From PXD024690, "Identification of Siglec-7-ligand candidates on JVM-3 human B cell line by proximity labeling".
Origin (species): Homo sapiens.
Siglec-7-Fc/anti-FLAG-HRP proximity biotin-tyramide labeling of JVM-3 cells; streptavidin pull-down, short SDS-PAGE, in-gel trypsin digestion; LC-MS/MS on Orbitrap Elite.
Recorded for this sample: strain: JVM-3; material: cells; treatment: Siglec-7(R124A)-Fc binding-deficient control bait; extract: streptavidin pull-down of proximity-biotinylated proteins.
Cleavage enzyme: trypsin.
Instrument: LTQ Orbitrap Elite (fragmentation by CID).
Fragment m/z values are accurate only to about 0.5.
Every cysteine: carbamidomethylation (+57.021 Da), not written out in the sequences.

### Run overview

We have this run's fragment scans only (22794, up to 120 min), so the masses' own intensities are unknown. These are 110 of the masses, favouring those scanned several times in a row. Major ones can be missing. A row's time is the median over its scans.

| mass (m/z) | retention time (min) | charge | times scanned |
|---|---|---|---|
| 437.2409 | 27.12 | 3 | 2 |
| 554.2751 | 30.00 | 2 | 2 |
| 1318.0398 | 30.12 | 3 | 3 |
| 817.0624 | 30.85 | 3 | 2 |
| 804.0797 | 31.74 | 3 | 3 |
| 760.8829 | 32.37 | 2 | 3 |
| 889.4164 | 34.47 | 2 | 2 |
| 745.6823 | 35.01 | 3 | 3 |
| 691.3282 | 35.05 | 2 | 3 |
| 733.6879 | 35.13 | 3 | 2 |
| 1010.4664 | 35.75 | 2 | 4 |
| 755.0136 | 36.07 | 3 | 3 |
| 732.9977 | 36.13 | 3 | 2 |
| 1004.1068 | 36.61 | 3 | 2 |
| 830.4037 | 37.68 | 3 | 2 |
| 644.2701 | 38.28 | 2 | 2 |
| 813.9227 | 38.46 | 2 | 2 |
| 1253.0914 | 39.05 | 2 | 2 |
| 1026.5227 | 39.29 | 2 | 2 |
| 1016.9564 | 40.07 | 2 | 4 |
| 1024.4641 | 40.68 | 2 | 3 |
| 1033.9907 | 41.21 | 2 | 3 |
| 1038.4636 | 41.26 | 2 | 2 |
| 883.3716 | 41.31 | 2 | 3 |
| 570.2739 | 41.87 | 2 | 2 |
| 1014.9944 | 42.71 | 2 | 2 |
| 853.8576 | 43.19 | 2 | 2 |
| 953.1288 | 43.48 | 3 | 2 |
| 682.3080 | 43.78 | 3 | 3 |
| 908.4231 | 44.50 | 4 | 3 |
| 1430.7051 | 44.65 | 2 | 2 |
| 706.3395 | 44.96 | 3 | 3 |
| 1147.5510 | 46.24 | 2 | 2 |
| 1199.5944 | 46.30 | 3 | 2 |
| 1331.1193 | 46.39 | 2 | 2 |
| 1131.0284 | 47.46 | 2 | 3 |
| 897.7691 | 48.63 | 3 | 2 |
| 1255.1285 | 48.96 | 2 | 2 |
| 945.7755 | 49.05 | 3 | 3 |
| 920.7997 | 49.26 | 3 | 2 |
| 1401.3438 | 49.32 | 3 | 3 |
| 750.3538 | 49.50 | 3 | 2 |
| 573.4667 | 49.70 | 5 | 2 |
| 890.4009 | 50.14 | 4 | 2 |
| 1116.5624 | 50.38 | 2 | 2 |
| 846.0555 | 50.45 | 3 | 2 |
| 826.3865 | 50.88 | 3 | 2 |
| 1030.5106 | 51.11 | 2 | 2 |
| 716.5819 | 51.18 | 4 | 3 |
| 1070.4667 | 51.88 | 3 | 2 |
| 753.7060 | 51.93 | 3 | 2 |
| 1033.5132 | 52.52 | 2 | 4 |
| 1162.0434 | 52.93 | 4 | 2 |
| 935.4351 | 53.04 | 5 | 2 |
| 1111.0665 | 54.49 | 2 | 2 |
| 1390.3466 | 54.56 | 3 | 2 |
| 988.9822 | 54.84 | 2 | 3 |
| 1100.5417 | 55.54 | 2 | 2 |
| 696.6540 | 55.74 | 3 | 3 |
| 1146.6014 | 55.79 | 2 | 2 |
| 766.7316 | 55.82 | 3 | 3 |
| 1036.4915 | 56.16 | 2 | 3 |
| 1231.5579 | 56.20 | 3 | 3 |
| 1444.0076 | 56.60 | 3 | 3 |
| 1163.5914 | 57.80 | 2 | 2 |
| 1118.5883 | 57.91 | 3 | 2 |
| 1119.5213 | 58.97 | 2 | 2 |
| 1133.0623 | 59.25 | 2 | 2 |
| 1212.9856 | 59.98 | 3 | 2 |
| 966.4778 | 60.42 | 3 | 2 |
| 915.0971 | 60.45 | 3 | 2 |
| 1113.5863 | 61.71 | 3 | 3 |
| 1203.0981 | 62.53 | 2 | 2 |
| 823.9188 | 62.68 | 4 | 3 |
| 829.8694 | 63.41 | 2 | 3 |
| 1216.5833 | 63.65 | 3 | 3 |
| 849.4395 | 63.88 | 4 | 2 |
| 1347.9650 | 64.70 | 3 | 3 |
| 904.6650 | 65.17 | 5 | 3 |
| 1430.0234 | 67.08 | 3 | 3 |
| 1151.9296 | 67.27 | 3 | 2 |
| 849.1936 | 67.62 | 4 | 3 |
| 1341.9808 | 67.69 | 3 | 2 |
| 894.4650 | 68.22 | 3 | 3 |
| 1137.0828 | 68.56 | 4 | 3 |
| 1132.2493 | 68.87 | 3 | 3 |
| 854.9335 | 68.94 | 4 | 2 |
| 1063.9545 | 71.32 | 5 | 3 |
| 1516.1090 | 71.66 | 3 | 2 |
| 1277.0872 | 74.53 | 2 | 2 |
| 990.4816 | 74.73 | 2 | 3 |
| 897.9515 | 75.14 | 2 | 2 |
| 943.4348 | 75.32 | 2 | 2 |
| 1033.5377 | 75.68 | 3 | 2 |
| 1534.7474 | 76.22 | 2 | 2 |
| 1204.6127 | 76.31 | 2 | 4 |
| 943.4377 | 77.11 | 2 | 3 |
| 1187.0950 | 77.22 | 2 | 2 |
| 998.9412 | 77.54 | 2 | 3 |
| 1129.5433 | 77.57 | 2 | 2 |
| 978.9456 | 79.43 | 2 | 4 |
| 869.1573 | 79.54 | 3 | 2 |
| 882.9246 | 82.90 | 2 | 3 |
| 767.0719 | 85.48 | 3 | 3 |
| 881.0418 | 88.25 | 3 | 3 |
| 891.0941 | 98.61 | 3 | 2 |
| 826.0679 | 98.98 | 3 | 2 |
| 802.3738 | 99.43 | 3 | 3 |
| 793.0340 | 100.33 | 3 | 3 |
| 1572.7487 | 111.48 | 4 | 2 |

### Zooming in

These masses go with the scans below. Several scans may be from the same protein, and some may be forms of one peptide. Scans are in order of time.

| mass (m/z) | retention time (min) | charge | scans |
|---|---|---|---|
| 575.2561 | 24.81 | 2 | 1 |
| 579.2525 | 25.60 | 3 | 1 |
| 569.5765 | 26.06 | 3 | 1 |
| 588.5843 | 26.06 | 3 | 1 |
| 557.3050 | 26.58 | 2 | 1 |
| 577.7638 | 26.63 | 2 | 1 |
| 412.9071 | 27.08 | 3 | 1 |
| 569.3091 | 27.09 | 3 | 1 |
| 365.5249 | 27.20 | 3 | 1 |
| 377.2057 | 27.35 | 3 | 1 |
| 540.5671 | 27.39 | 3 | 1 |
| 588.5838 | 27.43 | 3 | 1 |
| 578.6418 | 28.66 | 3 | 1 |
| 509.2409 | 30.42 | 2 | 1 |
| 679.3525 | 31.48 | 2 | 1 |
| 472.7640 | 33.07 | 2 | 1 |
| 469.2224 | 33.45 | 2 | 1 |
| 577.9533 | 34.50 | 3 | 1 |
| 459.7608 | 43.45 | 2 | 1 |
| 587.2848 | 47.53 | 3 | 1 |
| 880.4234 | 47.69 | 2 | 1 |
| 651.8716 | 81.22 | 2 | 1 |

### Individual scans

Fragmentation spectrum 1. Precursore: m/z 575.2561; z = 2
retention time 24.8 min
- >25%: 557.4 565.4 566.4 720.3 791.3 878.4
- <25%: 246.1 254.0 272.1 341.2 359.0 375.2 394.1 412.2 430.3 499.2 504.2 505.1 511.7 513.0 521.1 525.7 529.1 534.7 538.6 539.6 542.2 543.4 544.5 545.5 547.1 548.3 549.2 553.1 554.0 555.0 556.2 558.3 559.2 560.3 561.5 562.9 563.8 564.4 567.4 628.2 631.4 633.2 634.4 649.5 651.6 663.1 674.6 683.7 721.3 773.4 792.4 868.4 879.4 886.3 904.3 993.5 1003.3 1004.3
Proposed peptide: [Formyl]-KDSASEEEAR
Estimated probability: 0.55
Lower-ranked matches: K[Formyl]DSASEEEAR - 0.35
From: Cell growth-regulating nucleolar protein (LYAR, Q9NX58)
Annotated peaks for the leading candidate:
m/z 246.1: y2
m/z 375.2: y3
m/z 504.2: y4
m/z 633.2: y5
m/z 720.3: y6
m/z 791.3: y7
m/z 878.4: y8
m/z 993.5: y9
m/z 272.1: b2
m/z 359.0: b3
m/z 430.3: b4
m/z 904.3: b8
m/z 254.0: b2-H2O
m/z 341.2: b3-H2O
m/z 412.2: b4-H2O
m/z 499.2: b5-H2O
m/z 628.2: b6-H2O
m/z 886.3: b8-H2O
m/z 566.4: precursor-H2O 2+
m/z 505.1: y4 isotope
m/z 634.4: y5 isotope
m/z 721.3: y6 isotope
m/z 792.4: y7 isotope
m/z 879.4: y8 isotope

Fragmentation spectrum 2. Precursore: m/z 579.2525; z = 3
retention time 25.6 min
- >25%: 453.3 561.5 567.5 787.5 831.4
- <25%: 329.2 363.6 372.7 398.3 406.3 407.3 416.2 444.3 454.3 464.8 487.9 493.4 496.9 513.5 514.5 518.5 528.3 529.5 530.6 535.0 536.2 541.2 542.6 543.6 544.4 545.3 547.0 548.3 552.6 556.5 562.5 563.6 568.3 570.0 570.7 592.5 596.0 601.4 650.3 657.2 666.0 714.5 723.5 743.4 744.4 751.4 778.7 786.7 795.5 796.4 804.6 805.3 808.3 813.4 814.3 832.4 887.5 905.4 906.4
Proposed peptide: KFDHESSPGTDEDKSG
Estimated probability: 0.99
From: Peptidyl-prolyl cis-trans isomerase G (PPIG, Q13427)
Annotated peaks:
m/z 406.3: y4
m/z 650.3: y6
m/z 751.4: y7
m/z 808.3: y8
m/z 905.4: y9
m/z 453.3: y9 2+
m/z 496.9: y10 2+
m/z 804.6: y15 2+
m/z 528.3: b4
m/z 744.4: b6
m/z 831.4: b7
m/z 416.2: b7 2+
m/z 464.8: b8 2+
m/z 493.4: b9 2+
m/z 543.6: b10 2+
m/z 601.4: b11 2+
m/z 723.5: b13 2+
m/z 787.5: b14 2+
m/z 795.5: y15-H2O 2+
m/z 813.4: b7-H2O
m/z 444.3: y9-H2O 2+ or b12 3+
m/z 535.0: b10-H2O 2+ or y5
m/z 832.4: b7 isotope
m/z 906.4: y9 isotope

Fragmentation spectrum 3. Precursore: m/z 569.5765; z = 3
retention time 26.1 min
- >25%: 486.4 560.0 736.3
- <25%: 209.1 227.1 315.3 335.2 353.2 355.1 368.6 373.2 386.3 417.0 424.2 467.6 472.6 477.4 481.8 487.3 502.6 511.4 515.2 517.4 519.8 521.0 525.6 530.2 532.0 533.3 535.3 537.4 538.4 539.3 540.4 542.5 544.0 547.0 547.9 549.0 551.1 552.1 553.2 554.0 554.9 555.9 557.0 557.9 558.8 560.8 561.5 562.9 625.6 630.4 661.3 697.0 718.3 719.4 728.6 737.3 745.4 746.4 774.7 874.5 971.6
Proposed peptide: EHPEGGEPEDDEAPAK
Estimated probability: 0.99
From: Cell growth-regulating nucleolar protein (LYAR, Q9NX58)
Annotated peaks:
m/z 315.3: y3
m/z 386.3: y4
m/z 515.2: y5
m/z 630.4: y6
m/z 874.5: y8
m/z 971.6: y9
m/z 486.4: y9 2+
m/z 551.1: y10 2+
m/z 736.3: b7
m/z 481.8: b9 2+
m/z 539.3: b10 2+
m/z 661.3: b12 2+
m/z 697.0: b13 2+
m/z 477.4: y9-H2O 2+
m/z 718.3: b7-H2O
m/z 745.4: y7 or b14 2+
m/z 719.4: b7-H2O isotope
m/z 737.3: b7 isotope

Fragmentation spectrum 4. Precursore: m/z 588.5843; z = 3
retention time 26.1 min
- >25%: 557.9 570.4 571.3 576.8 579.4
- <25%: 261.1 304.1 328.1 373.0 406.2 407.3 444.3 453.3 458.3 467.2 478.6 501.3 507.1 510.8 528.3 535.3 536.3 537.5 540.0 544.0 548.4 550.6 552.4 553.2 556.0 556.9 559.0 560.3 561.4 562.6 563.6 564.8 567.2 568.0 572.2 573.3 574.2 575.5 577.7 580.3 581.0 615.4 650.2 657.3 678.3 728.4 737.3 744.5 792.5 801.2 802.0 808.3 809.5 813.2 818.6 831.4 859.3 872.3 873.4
Relative to scan 2, this peptide measures about 28.00 Da heavier. Shared peaks include that scan's b4, y4, y6, y8 and y9 2+. Shifted by that mass, divided by the ion's charge: that scan's b7 to 859.3, b8 2+ to 478.6, b10 2+ to 557.9, b11 2+ to 615.4, b13 2+ to 737.3.
Proposed peptide: KFDHESS[Formyl]PGTDEDKSG
Estimated probability: 0.65
Lower-ranked matches: KFDHES[Formyl]SPGTDEDKSG - 0.20; another sequence or form - 0.15
From: Peptidyl-prolyl cis-trans isomerase G (PPIG, Q13427), if the peptide is right
Annotated peaks for the leading candidate:
m/z 406.2: y4
m/z 535.3: y5
m/z 650.2: y6
m/z 808.3: y8
m/z 453.3: y9 2+
m/z 510.8: y10 2+
m/z 818.6: y15 2+
m/z 528.3: b4
m/z 657.3: b5
m/z 859.3: b7
m/z 478.6: b8 2+
m/z 557.9: b10 2+
m/z 615.4: b11 2+
m/z 737.3: b13 2+
m/z 678.3: y13-H2O 2+
m/z 728.4: b13-H2O 2+

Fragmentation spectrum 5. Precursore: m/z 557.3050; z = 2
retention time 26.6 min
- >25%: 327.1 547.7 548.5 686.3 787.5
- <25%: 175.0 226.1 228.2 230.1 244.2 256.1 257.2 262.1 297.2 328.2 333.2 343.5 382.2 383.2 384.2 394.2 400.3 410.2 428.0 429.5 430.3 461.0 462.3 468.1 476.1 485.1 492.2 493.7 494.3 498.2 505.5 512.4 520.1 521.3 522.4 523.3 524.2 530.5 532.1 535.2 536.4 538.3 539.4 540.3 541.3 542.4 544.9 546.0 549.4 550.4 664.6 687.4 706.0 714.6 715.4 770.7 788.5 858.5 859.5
Proposed peptide: unidentified

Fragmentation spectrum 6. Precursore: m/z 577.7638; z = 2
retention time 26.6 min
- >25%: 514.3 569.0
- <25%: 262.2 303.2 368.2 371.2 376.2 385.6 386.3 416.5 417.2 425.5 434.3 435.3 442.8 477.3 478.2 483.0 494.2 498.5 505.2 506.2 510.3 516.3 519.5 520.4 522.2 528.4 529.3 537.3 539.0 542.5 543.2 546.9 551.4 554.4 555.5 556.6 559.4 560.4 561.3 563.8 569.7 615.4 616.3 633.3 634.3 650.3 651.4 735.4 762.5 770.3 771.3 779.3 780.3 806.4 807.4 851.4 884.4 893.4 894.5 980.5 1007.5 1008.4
Proposed peptide: [Formyl]-LENHQENSR
Estimated probability: 0.90
From: Cell growth-regulating nucleolar protein (LYAR, Q9NX58)
Annotated peaks:
m/z 262.2: y2
m/z 376.2: y3
m/z 505.2: y4
m/z 633.3: y5
m/z 770.3: y6
m/z 884.4: y7
m/z 442.8: y7 2+
m/z 522.2: b4
m/z 650.3: b5
m/z 779.3: b6
m/z 893.4: b7
m/z 980.5: b8
m/z 615.4: y5-H2O
m/z 616.3: y5-NH3
m/z 494.2: a4
m/z 569.0: precursor-H2O 2+
m/z 569.7: precursor-NH3 2+
m/z 506.2: y4 isotope
m/z 634.3: y5 isotope
m/z 651.4: b5 isotope
m/z 771.3: y6 isotope
m/z 780.3: b6 isotope
m/z 894.5: b7 isotope

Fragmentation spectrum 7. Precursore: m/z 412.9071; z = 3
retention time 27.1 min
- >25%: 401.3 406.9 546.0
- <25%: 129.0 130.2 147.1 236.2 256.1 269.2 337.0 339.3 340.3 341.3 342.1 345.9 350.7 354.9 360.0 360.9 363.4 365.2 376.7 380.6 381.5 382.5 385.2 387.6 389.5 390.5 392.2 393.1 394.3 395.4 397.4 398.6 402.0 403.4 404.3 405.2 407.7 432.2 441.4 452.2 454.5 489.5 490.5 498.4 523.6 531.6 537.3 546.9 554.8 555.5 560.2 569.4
Proposed peptide: no reliable match

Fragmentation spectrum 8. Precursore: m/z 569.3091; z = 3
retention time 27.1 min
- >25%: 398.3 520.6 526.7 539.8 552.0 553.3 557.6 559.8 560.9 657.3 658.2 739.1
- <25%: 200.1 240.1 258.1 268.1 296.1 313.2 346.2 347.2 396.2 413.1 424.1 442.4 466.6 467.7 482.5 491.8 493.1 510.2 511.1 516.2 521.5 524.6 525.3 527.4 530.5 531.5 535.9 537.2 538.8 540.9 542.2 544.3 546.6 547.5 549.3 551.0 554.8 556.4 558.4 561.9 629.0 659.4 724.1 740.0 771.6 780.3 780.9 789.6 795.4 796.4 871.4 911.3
Proposed peptide: GATYGKPVHHGVNQLK
Estimated probability: 0.99
From: Large ribosomal subunit protein eL15 (RPL15, P61313)
Annotated peaks:
m/z 658.2: y6
m/z 795.4: y7
m/z 398.3: y7 2+
m/z 466.6: y8 2+
m/z 629.0: y11 2+
m/z 657.3: y12 2+
m/z 739.1: y13 2+
m/z 493.1: y13 3+
m/z 789.6: y14 2+
m/z 526.7: y14 3+
m/z 911.3: b9
m/z 553.3: b11 2+
m/z 724.1: b14 2+
m/z 771.6: b15-H2O 2+
m/z 659.4: y6 isotope
m/z 796.4: y7 isotope

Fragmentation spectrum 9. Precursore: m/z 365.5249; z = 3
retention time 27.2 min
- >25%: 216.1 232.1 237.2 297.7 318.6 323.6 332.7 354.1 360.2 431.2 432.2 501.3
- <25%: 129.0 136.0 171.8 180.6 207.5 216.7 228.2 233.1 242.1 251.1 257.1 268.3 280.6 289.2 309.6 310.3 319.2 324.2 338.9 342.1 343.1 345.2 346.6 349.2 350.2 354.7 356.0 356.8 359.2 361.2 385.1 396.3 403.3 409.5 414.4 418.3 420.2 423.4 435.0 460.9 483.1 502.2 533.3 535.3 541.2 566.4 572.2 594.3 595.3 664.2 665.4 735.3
Proposed peptide: GKDSLYAQGR
Estimated probability: 0.99
From: Ribosomal protein eL42-like (RPL36AL, Q969Q0)
Annotated peaks:
m/z 232.1: y2
m/z 360.2: y3
m/z 431.2: y4
m/z 216.1: y4 2+
m/z 594.3: y5
m/z 297.7: y5 2+
m/z 354.1: y6 2+
m/z 501.3: b5
m/z 251.1: b5 2+
m/z 664.2: b6
m/z 332.7: b6 2+
m/z 735.3: b7
m/z 323.6: b6-H2O 2+
m/z 359.2: b7-H2O 2+
m/z 136.0: imm(Y)
m/z 361.2: y3 isotope
m/z 502.2: b5 isotope
m/z 595.3: y5 isotope
m/z 665.4: b6 isotope

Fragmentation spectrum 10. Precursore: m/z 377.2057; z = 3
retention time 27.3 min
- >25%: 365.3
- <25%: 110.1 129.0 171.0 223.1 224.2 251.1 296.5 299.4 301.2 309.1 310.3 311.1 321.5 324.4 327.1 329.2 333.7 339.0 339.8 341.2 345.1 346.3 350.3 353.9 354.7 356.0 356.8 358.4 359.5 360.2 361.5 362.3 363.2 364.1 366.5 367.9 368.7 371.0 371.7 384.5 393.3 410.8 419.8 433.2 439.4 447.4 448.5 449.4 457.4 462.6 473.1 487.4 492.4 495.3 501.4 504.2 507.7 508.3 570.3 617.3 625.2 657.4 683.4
Proposed peptide: [Formyl]-STQKPLHYK
Estimated probability: 0.55
Lower-ranked matches: S[Formyl]TQKPLHYK - 0.30; another sequence or form - 0.15
From: Peptidyl-prolyl cis-trans isomerase G (PPIG, Q13427)
Annotated peaks for the leading candidate:
m/z 310.3: y2
m/z 447.4: y3
m/z 657.4: y5
m/z 329.2: y5 2+
m/z 393.3: y6 2+
m/z 457.4: y7 2+
m/z 410.8: b7 2+
m/z 448.5: y7-H2O 2+

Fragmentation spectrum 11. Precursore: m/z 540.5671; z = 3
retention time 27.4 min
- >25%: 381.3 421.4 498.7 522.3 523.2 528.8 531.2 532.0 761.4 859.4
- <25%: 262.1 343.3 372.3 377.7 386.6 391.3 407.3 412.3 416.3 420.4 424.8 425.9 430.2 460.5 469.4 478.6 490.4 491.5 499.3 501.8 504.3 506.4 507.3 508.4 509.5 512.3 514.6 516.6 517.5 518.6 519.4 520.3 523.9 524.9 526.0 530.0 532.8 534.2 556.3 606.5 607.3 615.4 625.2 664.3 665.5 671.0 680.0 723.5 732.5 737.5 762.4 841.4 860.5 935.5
Proposed peptide: [Formyl]-KFDHESSPGTDEDK
Estimated probability: 0.85
Lower-ranked matches: another sequence or form - 0.15
From: Peptidyl-prolyl cis-trans isomerase G (PPIG, Q13427)
Annotated peaks:
m/z 262.1: y2
m/z 506.4: y4
m/z 607.3: y5
m/z 664.3: y6
m/z 761.4: y7
m/z 381.3: y7 2+
m/z 424.8: y8 2+
m/z 935.5: y9
m/z 732.5: y13 2+
m/z 556.3: b4
m/z 343.3: b5 2+
m/z 386.6: b6 2+
m/z 859.4: b7
m/z 430.2: b7 2+
m/z 507.3: b9 2+
m/z 615.4: b11 2+
m/z 680.0: b12 2+
m/z 737.5: b13 2+
m/z 421.4: b7-H2O 2+
m/z 665.5: y6 isotope
m/z 762.4: y7 isotope
m/z 860.5: b7 isotope

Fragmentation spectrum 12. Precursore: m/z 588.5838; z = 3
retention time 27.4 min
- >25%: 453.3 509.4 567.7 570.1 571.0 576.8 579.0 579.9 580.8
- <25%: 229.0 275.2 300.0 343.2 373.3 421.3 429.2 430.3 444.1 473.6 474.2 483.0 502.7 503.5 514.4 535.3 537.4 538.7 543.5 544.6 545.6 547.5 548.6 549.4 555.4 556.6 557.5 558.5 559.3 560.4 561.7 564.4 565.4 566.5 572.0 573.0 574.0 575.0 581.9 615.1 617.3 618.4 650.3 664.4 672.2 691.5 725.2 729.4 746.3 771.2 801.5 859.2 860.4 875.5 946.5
Proposed peptide: [Formyl]-KFDHESSPGTDEDKSG
Estimated probability: 0.30
Lower-ranked matches: another sequence or form - 0.70
From: Peptidyl-prolyl cis-trans isomerase G (PPIG, Q13427), if the peptide is right
Annotated peaks:
m/z 535.3: y5
m/z 650.3: y6
m/z 453.3: y9 2+
m/z 343.2: b5 2+
m/z 859.2: b7
m/z 801.5: b14 2+
m/z 664.4: y13-H2O 2+
m/z 860.4: b7 isotope

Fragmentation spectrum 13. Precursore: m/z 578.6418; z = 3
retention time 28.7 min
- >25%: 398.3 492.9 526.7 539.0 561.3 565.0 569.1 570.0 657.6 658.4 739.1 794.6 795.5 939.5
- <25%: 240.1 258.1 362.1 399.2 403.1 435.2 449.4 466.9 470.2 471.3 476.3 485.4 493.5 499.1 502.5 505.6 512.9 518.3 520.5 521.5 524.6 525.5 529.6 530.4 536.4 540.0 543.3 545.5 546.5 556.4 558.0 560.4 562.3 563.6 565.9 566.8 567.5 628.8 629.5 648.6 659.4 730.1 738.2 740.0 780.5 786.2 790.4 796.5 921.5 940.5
Against scan 8, the neutral mass is about 28.00 Da heavier. Recurring here: scan 8's y7, y7 2+, y8 2+, y11 2+, y12 2+, y13 2+ and y14 3+. Moved by the same mass, divided by the ion's charge: that scan's b9 to 939.5, b11 2+ to 567.5, b14 2+ to 738.2.
Proposed peptide: [Formyl]-GATYGKPVHHGVNQLK
Estimated probability: 0.75
Lower-ranked matches: GAT[Formyl]YGKPVHHGVNQLK - 0.10
From: Large ribosomal subunit protein eL15 (RPL15, P61313)
Annotated peaks for the leading candidate:
m/z 502.5: y4
m/z 795.5: y7
m/z 398.3: y7 2+
m/z 466.9: y8 2+
m/z 565.0: y10 2+
m/z 628.8: y11 2+
m/z 657.6: y12 2+
m/z 739.1: y13 2+
m/z 526.7: y14 3+
m/z 258.1: b3
m/z 939.5: b9
m/z 470.2: b9 2+
m/z 539.0: b10 2+
m/z 567.5: b11 2+
m/z 738.2: b14 2+
m/z 794.6: b15 2+
m/z 485.4: y4-NH3
m/z 403.1: b4-H2O
m/z 921.5: b9-H2O
m/z 796.5: y7 isotope
m/z 940.5: b9 isotope

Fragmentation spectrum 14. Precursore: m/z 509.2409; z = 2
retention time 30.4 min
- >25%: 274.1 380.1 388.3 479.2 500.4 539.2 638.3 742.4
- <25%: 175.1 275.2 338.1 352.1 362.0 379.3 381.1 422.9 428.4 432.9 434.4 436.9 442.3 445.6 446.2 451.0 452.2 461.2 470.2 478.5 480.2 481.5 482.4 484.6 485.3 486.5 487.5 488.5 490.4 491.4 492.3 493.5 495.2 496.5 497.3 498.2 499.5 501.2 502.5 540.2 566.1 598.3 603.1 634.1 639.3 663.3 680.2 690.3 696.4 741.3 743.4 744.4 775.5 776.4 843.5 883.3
Proposed peptide: [Formyl]-VDHVSNYR
Estimated probability: 0.85
Lower-ranked matches: another sequence or form - 0.15
From: RNA-binding motif protein, X-linked 2 (RBMX2, Q9Y388)
Annotated peaks:
m/z 175.1: y1
m/z 338.1: y2
m/z 539.2: y4
m/z 638.3: y5
m/z 775.5: y6
m/z 388.3: y6 2+
m/z 380.1: b3
m/z 479.2: b4
m/z 566.1: b5
m/z 680.2: b6
m/z 843.5: b7
m/z 362.0: b3-H2O
m/z 461.2: b4-H2O
m/z 663.3: b6-NH3
m/z 352.1: a3
m/z 500.4: precursor-H2O 2+
m/z 381.1: b3 isotope
m/z 480.2: b4 isotope
m/z 540.2: y4 isotope
m/z 639.3: y5 isotope
m/z 776.4: y6 isotope

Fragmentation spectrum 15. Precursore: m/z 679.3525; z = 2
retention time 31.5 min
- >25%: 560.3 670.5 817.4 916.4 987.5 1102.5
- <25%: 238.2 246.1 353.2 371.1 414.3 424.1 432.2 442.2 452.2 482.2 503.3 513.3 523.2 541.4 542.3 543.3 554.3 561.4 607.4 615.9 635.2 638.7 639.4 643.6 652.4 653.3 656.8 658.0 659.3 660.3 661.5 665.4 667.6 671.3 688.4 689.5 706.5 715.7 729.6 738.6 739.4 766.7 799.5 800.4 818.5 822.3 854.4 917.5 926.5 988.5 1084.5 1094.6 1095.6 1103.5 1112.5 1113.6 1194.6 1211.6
Proposed peptide: [Formyl]-VKDAVEQQGEVK
Estimated probability: 0.90
From: Cell growth-regulating nucleolar protein (LYAR, Q9NX58)
Annotated peaks:
m/z 246.1: y2
m/z 432.2: y4
m/z 560.3: y5
m/z 688.4: y6
m/z 817.4: y7
m/z 916.4: y8
m/z 987.5: y9
m/z 1102.5: y10
m/z 615.9: y11 2+
m/z 371.1: b3
m/z 442.2: b4
m/z 541.4: b5
m/z 926.5: b8
m/z 1112.5: b10
m/z 1211.6: b11
m/z 238.2: b2-H2O
m/z 353.2: b3-H2O
m/z 424.1: b4-H2O
m/z 523.2: b5-H2O
m/z 652.4: b6-H2O
m/z 1094.6: b10-H2O
m/z 1194.6: b11-NH3
m/z 513.3: a5
m/z 670.5: precursor-H2O 2+
m/z 561.4: y5 isotope
m/z 818.5: y7 isotope
m/z 917.5: y8 isotope
m/z 988.5: y9 isotope
m/z 1103.5: y10 isotope
m/z 1113.6: b10 isotope

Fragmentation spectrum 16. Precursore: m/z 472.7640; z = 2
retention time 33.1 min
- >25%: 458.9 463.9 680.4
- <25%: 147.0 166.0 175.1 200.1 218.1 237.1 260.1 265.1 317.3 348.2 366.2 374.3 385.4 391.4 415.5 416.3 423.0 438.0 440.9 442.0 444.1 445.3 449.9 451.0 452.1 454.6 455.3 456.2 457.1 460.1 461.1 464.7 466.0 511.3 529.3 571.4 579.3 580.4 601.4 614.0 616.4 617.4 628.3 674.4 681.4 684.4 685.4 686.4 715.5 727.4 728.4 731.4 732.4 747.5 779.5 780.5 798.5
Proposed peptide: [Formyl]-HVTYVVAK
Estimated probability: 0.90
From: pre-rRNA 2'-O-ribose RNA methyltransferase FTSJ3 (FTSJ3, Q8IY81)
Annotated peaks:
m/z 218.1: y2
m/z 416.3: y4
m/z 579.3: y5
m/z 680.4: y6
m/z 779.5: y7
m/z 166.0: b1
m/z 265.1: b2
m/z 366.2: b3
m/z 628.3: b5
m/z 727.4: b6
m/z 348.2: b3-H2O
m/z 237.1: a2
m/z 463.9: precursor-H2O 2+
m/z 580.4: y5 isotope
m/z 681.4: y6 isotope
m/z 728.4: b6 isotope

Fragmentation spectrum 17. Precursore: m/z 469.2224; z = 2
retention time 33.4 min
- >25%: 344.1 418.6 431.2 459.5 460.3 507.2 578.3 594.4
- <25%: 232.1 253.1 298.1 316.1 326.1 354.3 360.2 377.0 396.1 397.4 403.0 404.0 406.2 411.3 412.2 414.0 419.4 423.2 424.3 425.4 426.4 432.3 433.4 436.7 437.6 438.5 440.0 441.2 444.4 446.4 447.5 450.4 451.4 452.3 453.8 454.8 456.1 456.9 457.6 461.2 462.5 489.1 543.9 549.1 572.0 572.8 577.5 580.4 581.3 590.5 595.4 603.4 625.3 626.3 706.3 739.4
Relative to scan 9, the neutral mass is about 157.12 Da lighter. Shared peaks include scan 9's y2, y3, y4 and y5. Shifted by that mass: that scan's b5 to 344.1 (b3 here), b6 to 507.2 (b4 here), b7 to 578.3 (b5 here).
Proposed peptide: [Formyl]-DSLYAQGR
Estimated probability: 0.80
Lower-ranked matches: DS[Formyl]LYAQGR - 0.10
From: Ribosomal protein eL42-like (RPL36AL, Q969Q0)
Annotated peaks for the leading candidate:
m/z 232.1: y2
m/z 360.2: y3
m/z 431.2: y4
m/z 594.4: y5
m/z 344.1: b3
m/z 507.2: b4
m/z 578.3: b5
m/z 706.3: b6
m/z 326.1: b3-H2O
m/z 316.1: a3
m/z 460.3: precursor-H2O 2+
m/z 432.3: y4 isotope
m/z 595.4: y5 isotope

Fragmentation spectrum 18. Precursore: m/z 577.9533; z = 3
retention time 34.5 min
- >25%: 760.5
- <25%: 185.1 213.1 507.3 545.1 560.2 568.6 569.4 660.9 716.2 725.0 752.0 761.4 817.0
Proposed peptide: VLAQYYTVTDEHHR
Estimated probability: 0.90
From: Cell growth-regulating nucleolar protein (LYAR, Q9NX58)
Annotated peaks:
m/z 660.9: y10 2+
m/z 725.0: y11 2+
m/z 760.5: y12 2+
m/z 507.3: y12 3+
m/z 817.0: y13 2+
m/z 545.1: y13 3+
m/z 213.1: b2
m/z 185.1: a2

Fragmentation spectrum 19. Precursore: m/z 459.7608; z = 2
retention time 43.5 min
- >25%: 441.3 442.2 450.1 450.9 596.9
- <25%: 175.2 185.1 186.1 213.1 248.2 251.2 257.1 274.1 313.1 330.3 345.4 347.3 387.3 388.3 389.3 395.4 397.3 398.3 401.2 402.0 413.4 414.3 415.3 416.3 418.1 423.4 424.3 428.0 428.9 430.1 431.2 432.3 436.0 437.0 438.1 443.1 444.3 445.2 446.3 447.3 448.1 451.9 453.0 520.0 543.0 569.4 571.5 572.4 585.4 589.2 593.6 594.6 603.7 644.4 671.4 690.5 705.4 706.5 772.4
Proposed peptide: [Formyl]-TVTELVTK
Estimated probability: 0.85
Lower-ranked matches: another sequence or form - 0.15
From: pre-rRNA 2'-O-ribose RNA methyltransferase FTSJ3 (FTSJ3, Q8IY81)
Annotated peaks:
m/z 248.2: y2
m/z 347.3: y3
m/z 589.2: y5
m/z 690.5: y6
m/z 395.4: y7 2+
m/z 671.4: b6
m/z 441.3: b4-H2O
m/z 431.2: a4
m/z 450.9: precursor-H2O 2+

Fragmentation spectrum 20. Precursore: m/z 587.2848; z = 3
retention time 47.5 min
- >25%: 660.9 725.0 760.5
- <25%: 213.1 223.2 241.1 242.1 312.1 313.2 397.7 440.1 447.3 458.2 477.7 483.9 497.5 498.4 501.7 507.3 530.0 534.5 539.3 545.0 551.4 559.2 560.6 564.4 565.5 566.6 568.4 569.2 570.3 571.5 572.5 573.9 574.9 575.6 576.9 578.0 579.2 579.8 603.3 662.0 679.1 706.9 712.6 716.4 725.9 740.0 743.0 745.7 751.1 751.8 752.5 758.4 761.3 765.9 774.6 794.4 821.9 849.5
Compared with scan 18, this peptide measures about 27.99 Da heavier. Recurring here: that scan's y10 2+, y12 2+, y12 3+ and y13 3+. Shifted by that mass: that scan's b2 to 241.1.
Proposed peptide: [Formyl]-VLAQYYTVTDEHHR
Estimated probability: 0.85
Lower-ranked matches: another sequence or form - 0.15
From: Cell growth-regulating nucleolar protein (LYAR, Q9NX58)
Annotated peaks:
m/z 447.3: y7 2+
m/z 579.2: y9 2+
m/z 660.9: y10 2+
m/z 760.5: y12 2+
m/z 507.3: y12 3+
m/z 545.0: y13 3+
m/z 241.1: b2
m/z 312.1: y2 or b3
m/z 725.0: y11 2+ or b12 2+

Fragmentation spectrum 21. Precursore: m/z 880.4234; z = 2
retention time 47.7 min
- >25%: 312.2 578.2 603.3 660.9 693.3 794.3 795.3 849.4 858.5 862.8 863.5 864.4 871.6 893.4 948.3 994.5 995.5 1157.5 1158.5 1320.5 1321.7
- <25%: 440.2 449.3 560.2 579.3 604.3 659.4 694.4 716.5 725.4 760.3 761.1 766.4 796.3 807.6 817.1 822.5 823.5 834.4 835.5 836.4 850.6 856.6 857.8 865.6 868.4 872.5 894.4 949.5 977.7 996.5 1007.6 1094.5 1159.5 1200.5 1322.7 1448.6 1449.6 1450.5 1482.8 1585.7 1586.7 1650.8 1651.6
Relative to scan 18, this peptide measures about 27.99 Da heavier. Shared peaks include that scan's y10 2+, y12 2+ and y13 2+.
Proposed peptide: [Formyl]-VLAQYYTVTDEHHR
Estimated probability: 0.85
Lower-ranked matches: another sequence or form - 0.15
From: Cell growth-regulating nucleolar protein (LYAR, Q9NX58)
Annotated peaks:
m/z 449.3: y3
m/z 578.2: y4
m/z 693.3: y5
m/z 794.3: y6
m/z 893.4: y7
m/z 994.5: y8
m/z 1157.5: y9
m/z 1320.5: y10
m/z 660.9: y10 2+
m/z 760.3: y12 2+
m/z 817.1: y13 2+
m/z 440.2: b4
m/z 603.3: b5
m/z 766.4: b6
m/z 1585.7: b13
m/z 560.2: y4-H2O
m/z 849.4: b7-H2O
m/z 312.2: y2 or b3
m/z 1448.6: y11 or b12
m/z 871.6: precursor-H2O 2+
m/z 579.3: y4 isotope
m/z 604.3: b5 isotope
m/z 694.4: y5 isotope
m/z 795.3: y6 isotope
m/z 850.6: b7-H2O isotope
m/z 894.4: y7 isotope
m/z 995.5: y8 isotope
m/z 1158.5: y9 isotope
m/z 1321.7: y10 isotope

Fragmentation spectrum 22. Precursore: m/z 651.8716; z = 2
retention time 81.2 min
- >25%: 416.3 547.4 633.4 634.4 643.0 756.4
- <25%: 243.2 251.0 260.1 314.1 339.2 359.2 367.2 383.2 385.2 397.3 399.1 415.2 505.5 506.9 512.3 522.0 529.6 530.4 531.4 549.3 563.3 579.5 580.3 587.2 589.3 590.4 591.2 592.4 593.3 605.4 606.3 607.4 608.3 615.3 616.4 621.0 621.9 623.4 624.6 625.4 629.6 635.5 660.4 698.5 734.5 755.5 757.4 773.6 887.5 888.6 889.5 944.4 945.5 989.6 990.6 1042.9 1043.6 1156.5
Proposed peptide: [Formyl]-TLATDILMGVLK
Estimated probability: 0.90
From: ATP-dependent RNA helicase DHX15 (DHX15, O43143)
Annotated peaks:
m/z 260.1: y2
m/z 359.2: y3
m/z 416.3: y4
m/z 547.4: y5
m/z 660.4: y6
m/z 773.6: y7
m/z 888.6: y8
m/z 989.6: y9
m/z 314.1: b3
m/z 415.2: b4
m/z 756.4: b7
m/z 887.5: b8
m/z 944.4: b9
m/z 1043.6: b10
m/z 755.5: y7-H2O
m/z 397.3: b4-H2O
m/z 512.3: b5-H2O
m/z 615.3: a6
m/z 530.4: b5 or y5-NH3
m/z 643.0: precursor-H2O 2+
m/z 757.4: b7 isotope
m/z 889.5: y8 isotope
m/z 945.5: b9 isotope
m/z 990.6: y9 isotope

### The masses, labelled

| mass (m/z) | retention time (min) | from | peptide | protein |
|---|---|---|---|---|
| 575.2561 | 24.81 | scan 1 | [Formyl]-KDSASEEEAR (site uncertain) | LYAR |
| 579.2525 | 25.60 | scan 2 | KFDHESSPGTDEDKSG | PPIG |
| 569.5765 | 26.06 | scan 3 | EHPEGGEPEDDEAPAK | LYAR |
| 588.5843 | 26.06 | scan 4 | KFDHESS[Formyl]PGTDEDKSG (uncertain) | PPIG, if the peptide is right |
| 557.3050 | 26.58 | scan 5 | no label | - |
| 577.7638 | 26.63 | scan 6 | [Formyl]-LENHQENSR | LYAR |
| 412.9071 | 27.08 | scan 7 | no label | - |
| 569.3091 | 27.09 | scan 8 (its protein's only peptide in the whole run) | GATYGKPVHHGVNQLK | RPL15 (rests on one peptide) |
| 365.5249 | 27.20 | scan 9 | GKDSLYAQGR | RPL36AL |
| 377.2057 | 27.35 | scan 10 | [Formyl]-STQKPLHYK (site uncertain) | PPIG |
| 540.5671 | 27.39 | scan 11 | [Formyl]-KFDHESSPGTDEDK | PPIG |
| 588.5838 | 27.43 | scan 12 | [Formyl]-KFDHESSPGTDEDKSG (only a guess) | PPIG, if the peptide is right |
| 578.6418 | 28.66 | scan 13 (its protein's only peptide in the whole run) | [Formyl]-GATYGKPVHHGVNQLK (site uncertain) | RPL15 (rests on one peptide) |
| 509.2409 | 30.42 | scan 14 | [Formyl]-VDHVSNYR | RBMX2 |
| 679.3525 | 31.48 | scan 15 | [Formyl]-VKDAVEQQGEVK | LYAR |
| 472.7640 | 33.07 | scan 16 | [Formyl]-HVTYVVAK | FTSJ3 |
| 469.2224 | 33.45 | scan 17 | [Formyl]-DSLYAQGR (site uncertain) | RPL36AL |
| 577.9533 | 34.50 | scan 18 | VLAQYYTVTDEHHR | LYAR |
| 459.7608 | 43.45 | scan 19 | [Formyl]-TVTELVTK | FTSJ3 |
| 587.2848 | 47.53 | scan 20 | [Formyl]-VLAQYYTVTDEHHR | LYAR |
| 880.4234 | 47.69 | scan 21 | [Formyl]-VLAQYYTVTDEHHR | LYAR |
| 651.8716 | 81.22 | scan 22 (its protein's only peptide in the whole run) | [Formyl]-TLATDILMGVLK | DHX15 (rests on one peptide) |

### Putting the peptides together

- Scans 1, 3, 6, 15, 18, 20 and 21: 5 peptides of Cell growth-regulating nucleolar protein (LYAR, Q9NX58). These scans cover residues 174-185, 208-216, 256-265, 291-306 and 336-349 of its 379 residues.
- Scans 2, 10 and 11: 3 peptides of Peptidyl-prolyl cis-trans isomerase G (PPIG, Q13427). These scans cover residues 53-61 and 739-754 of its 754 residues. Scans 4 and 12 may belong here too.
- Scans 9 and 17: 2 peptides of Ribosomal protein eL42-like (RPL36AL, Q969Q0). These scans cover residues 29-38 of its 106 residues.
- Scans 16 and 19: 2 peptides of pre-rRNA 2'-O-ribose RNA methyltransferase FTSJ3 (FTSJ3, Q8IY81). These scans cover residues 226-233 and 797-804 of its 847 residues.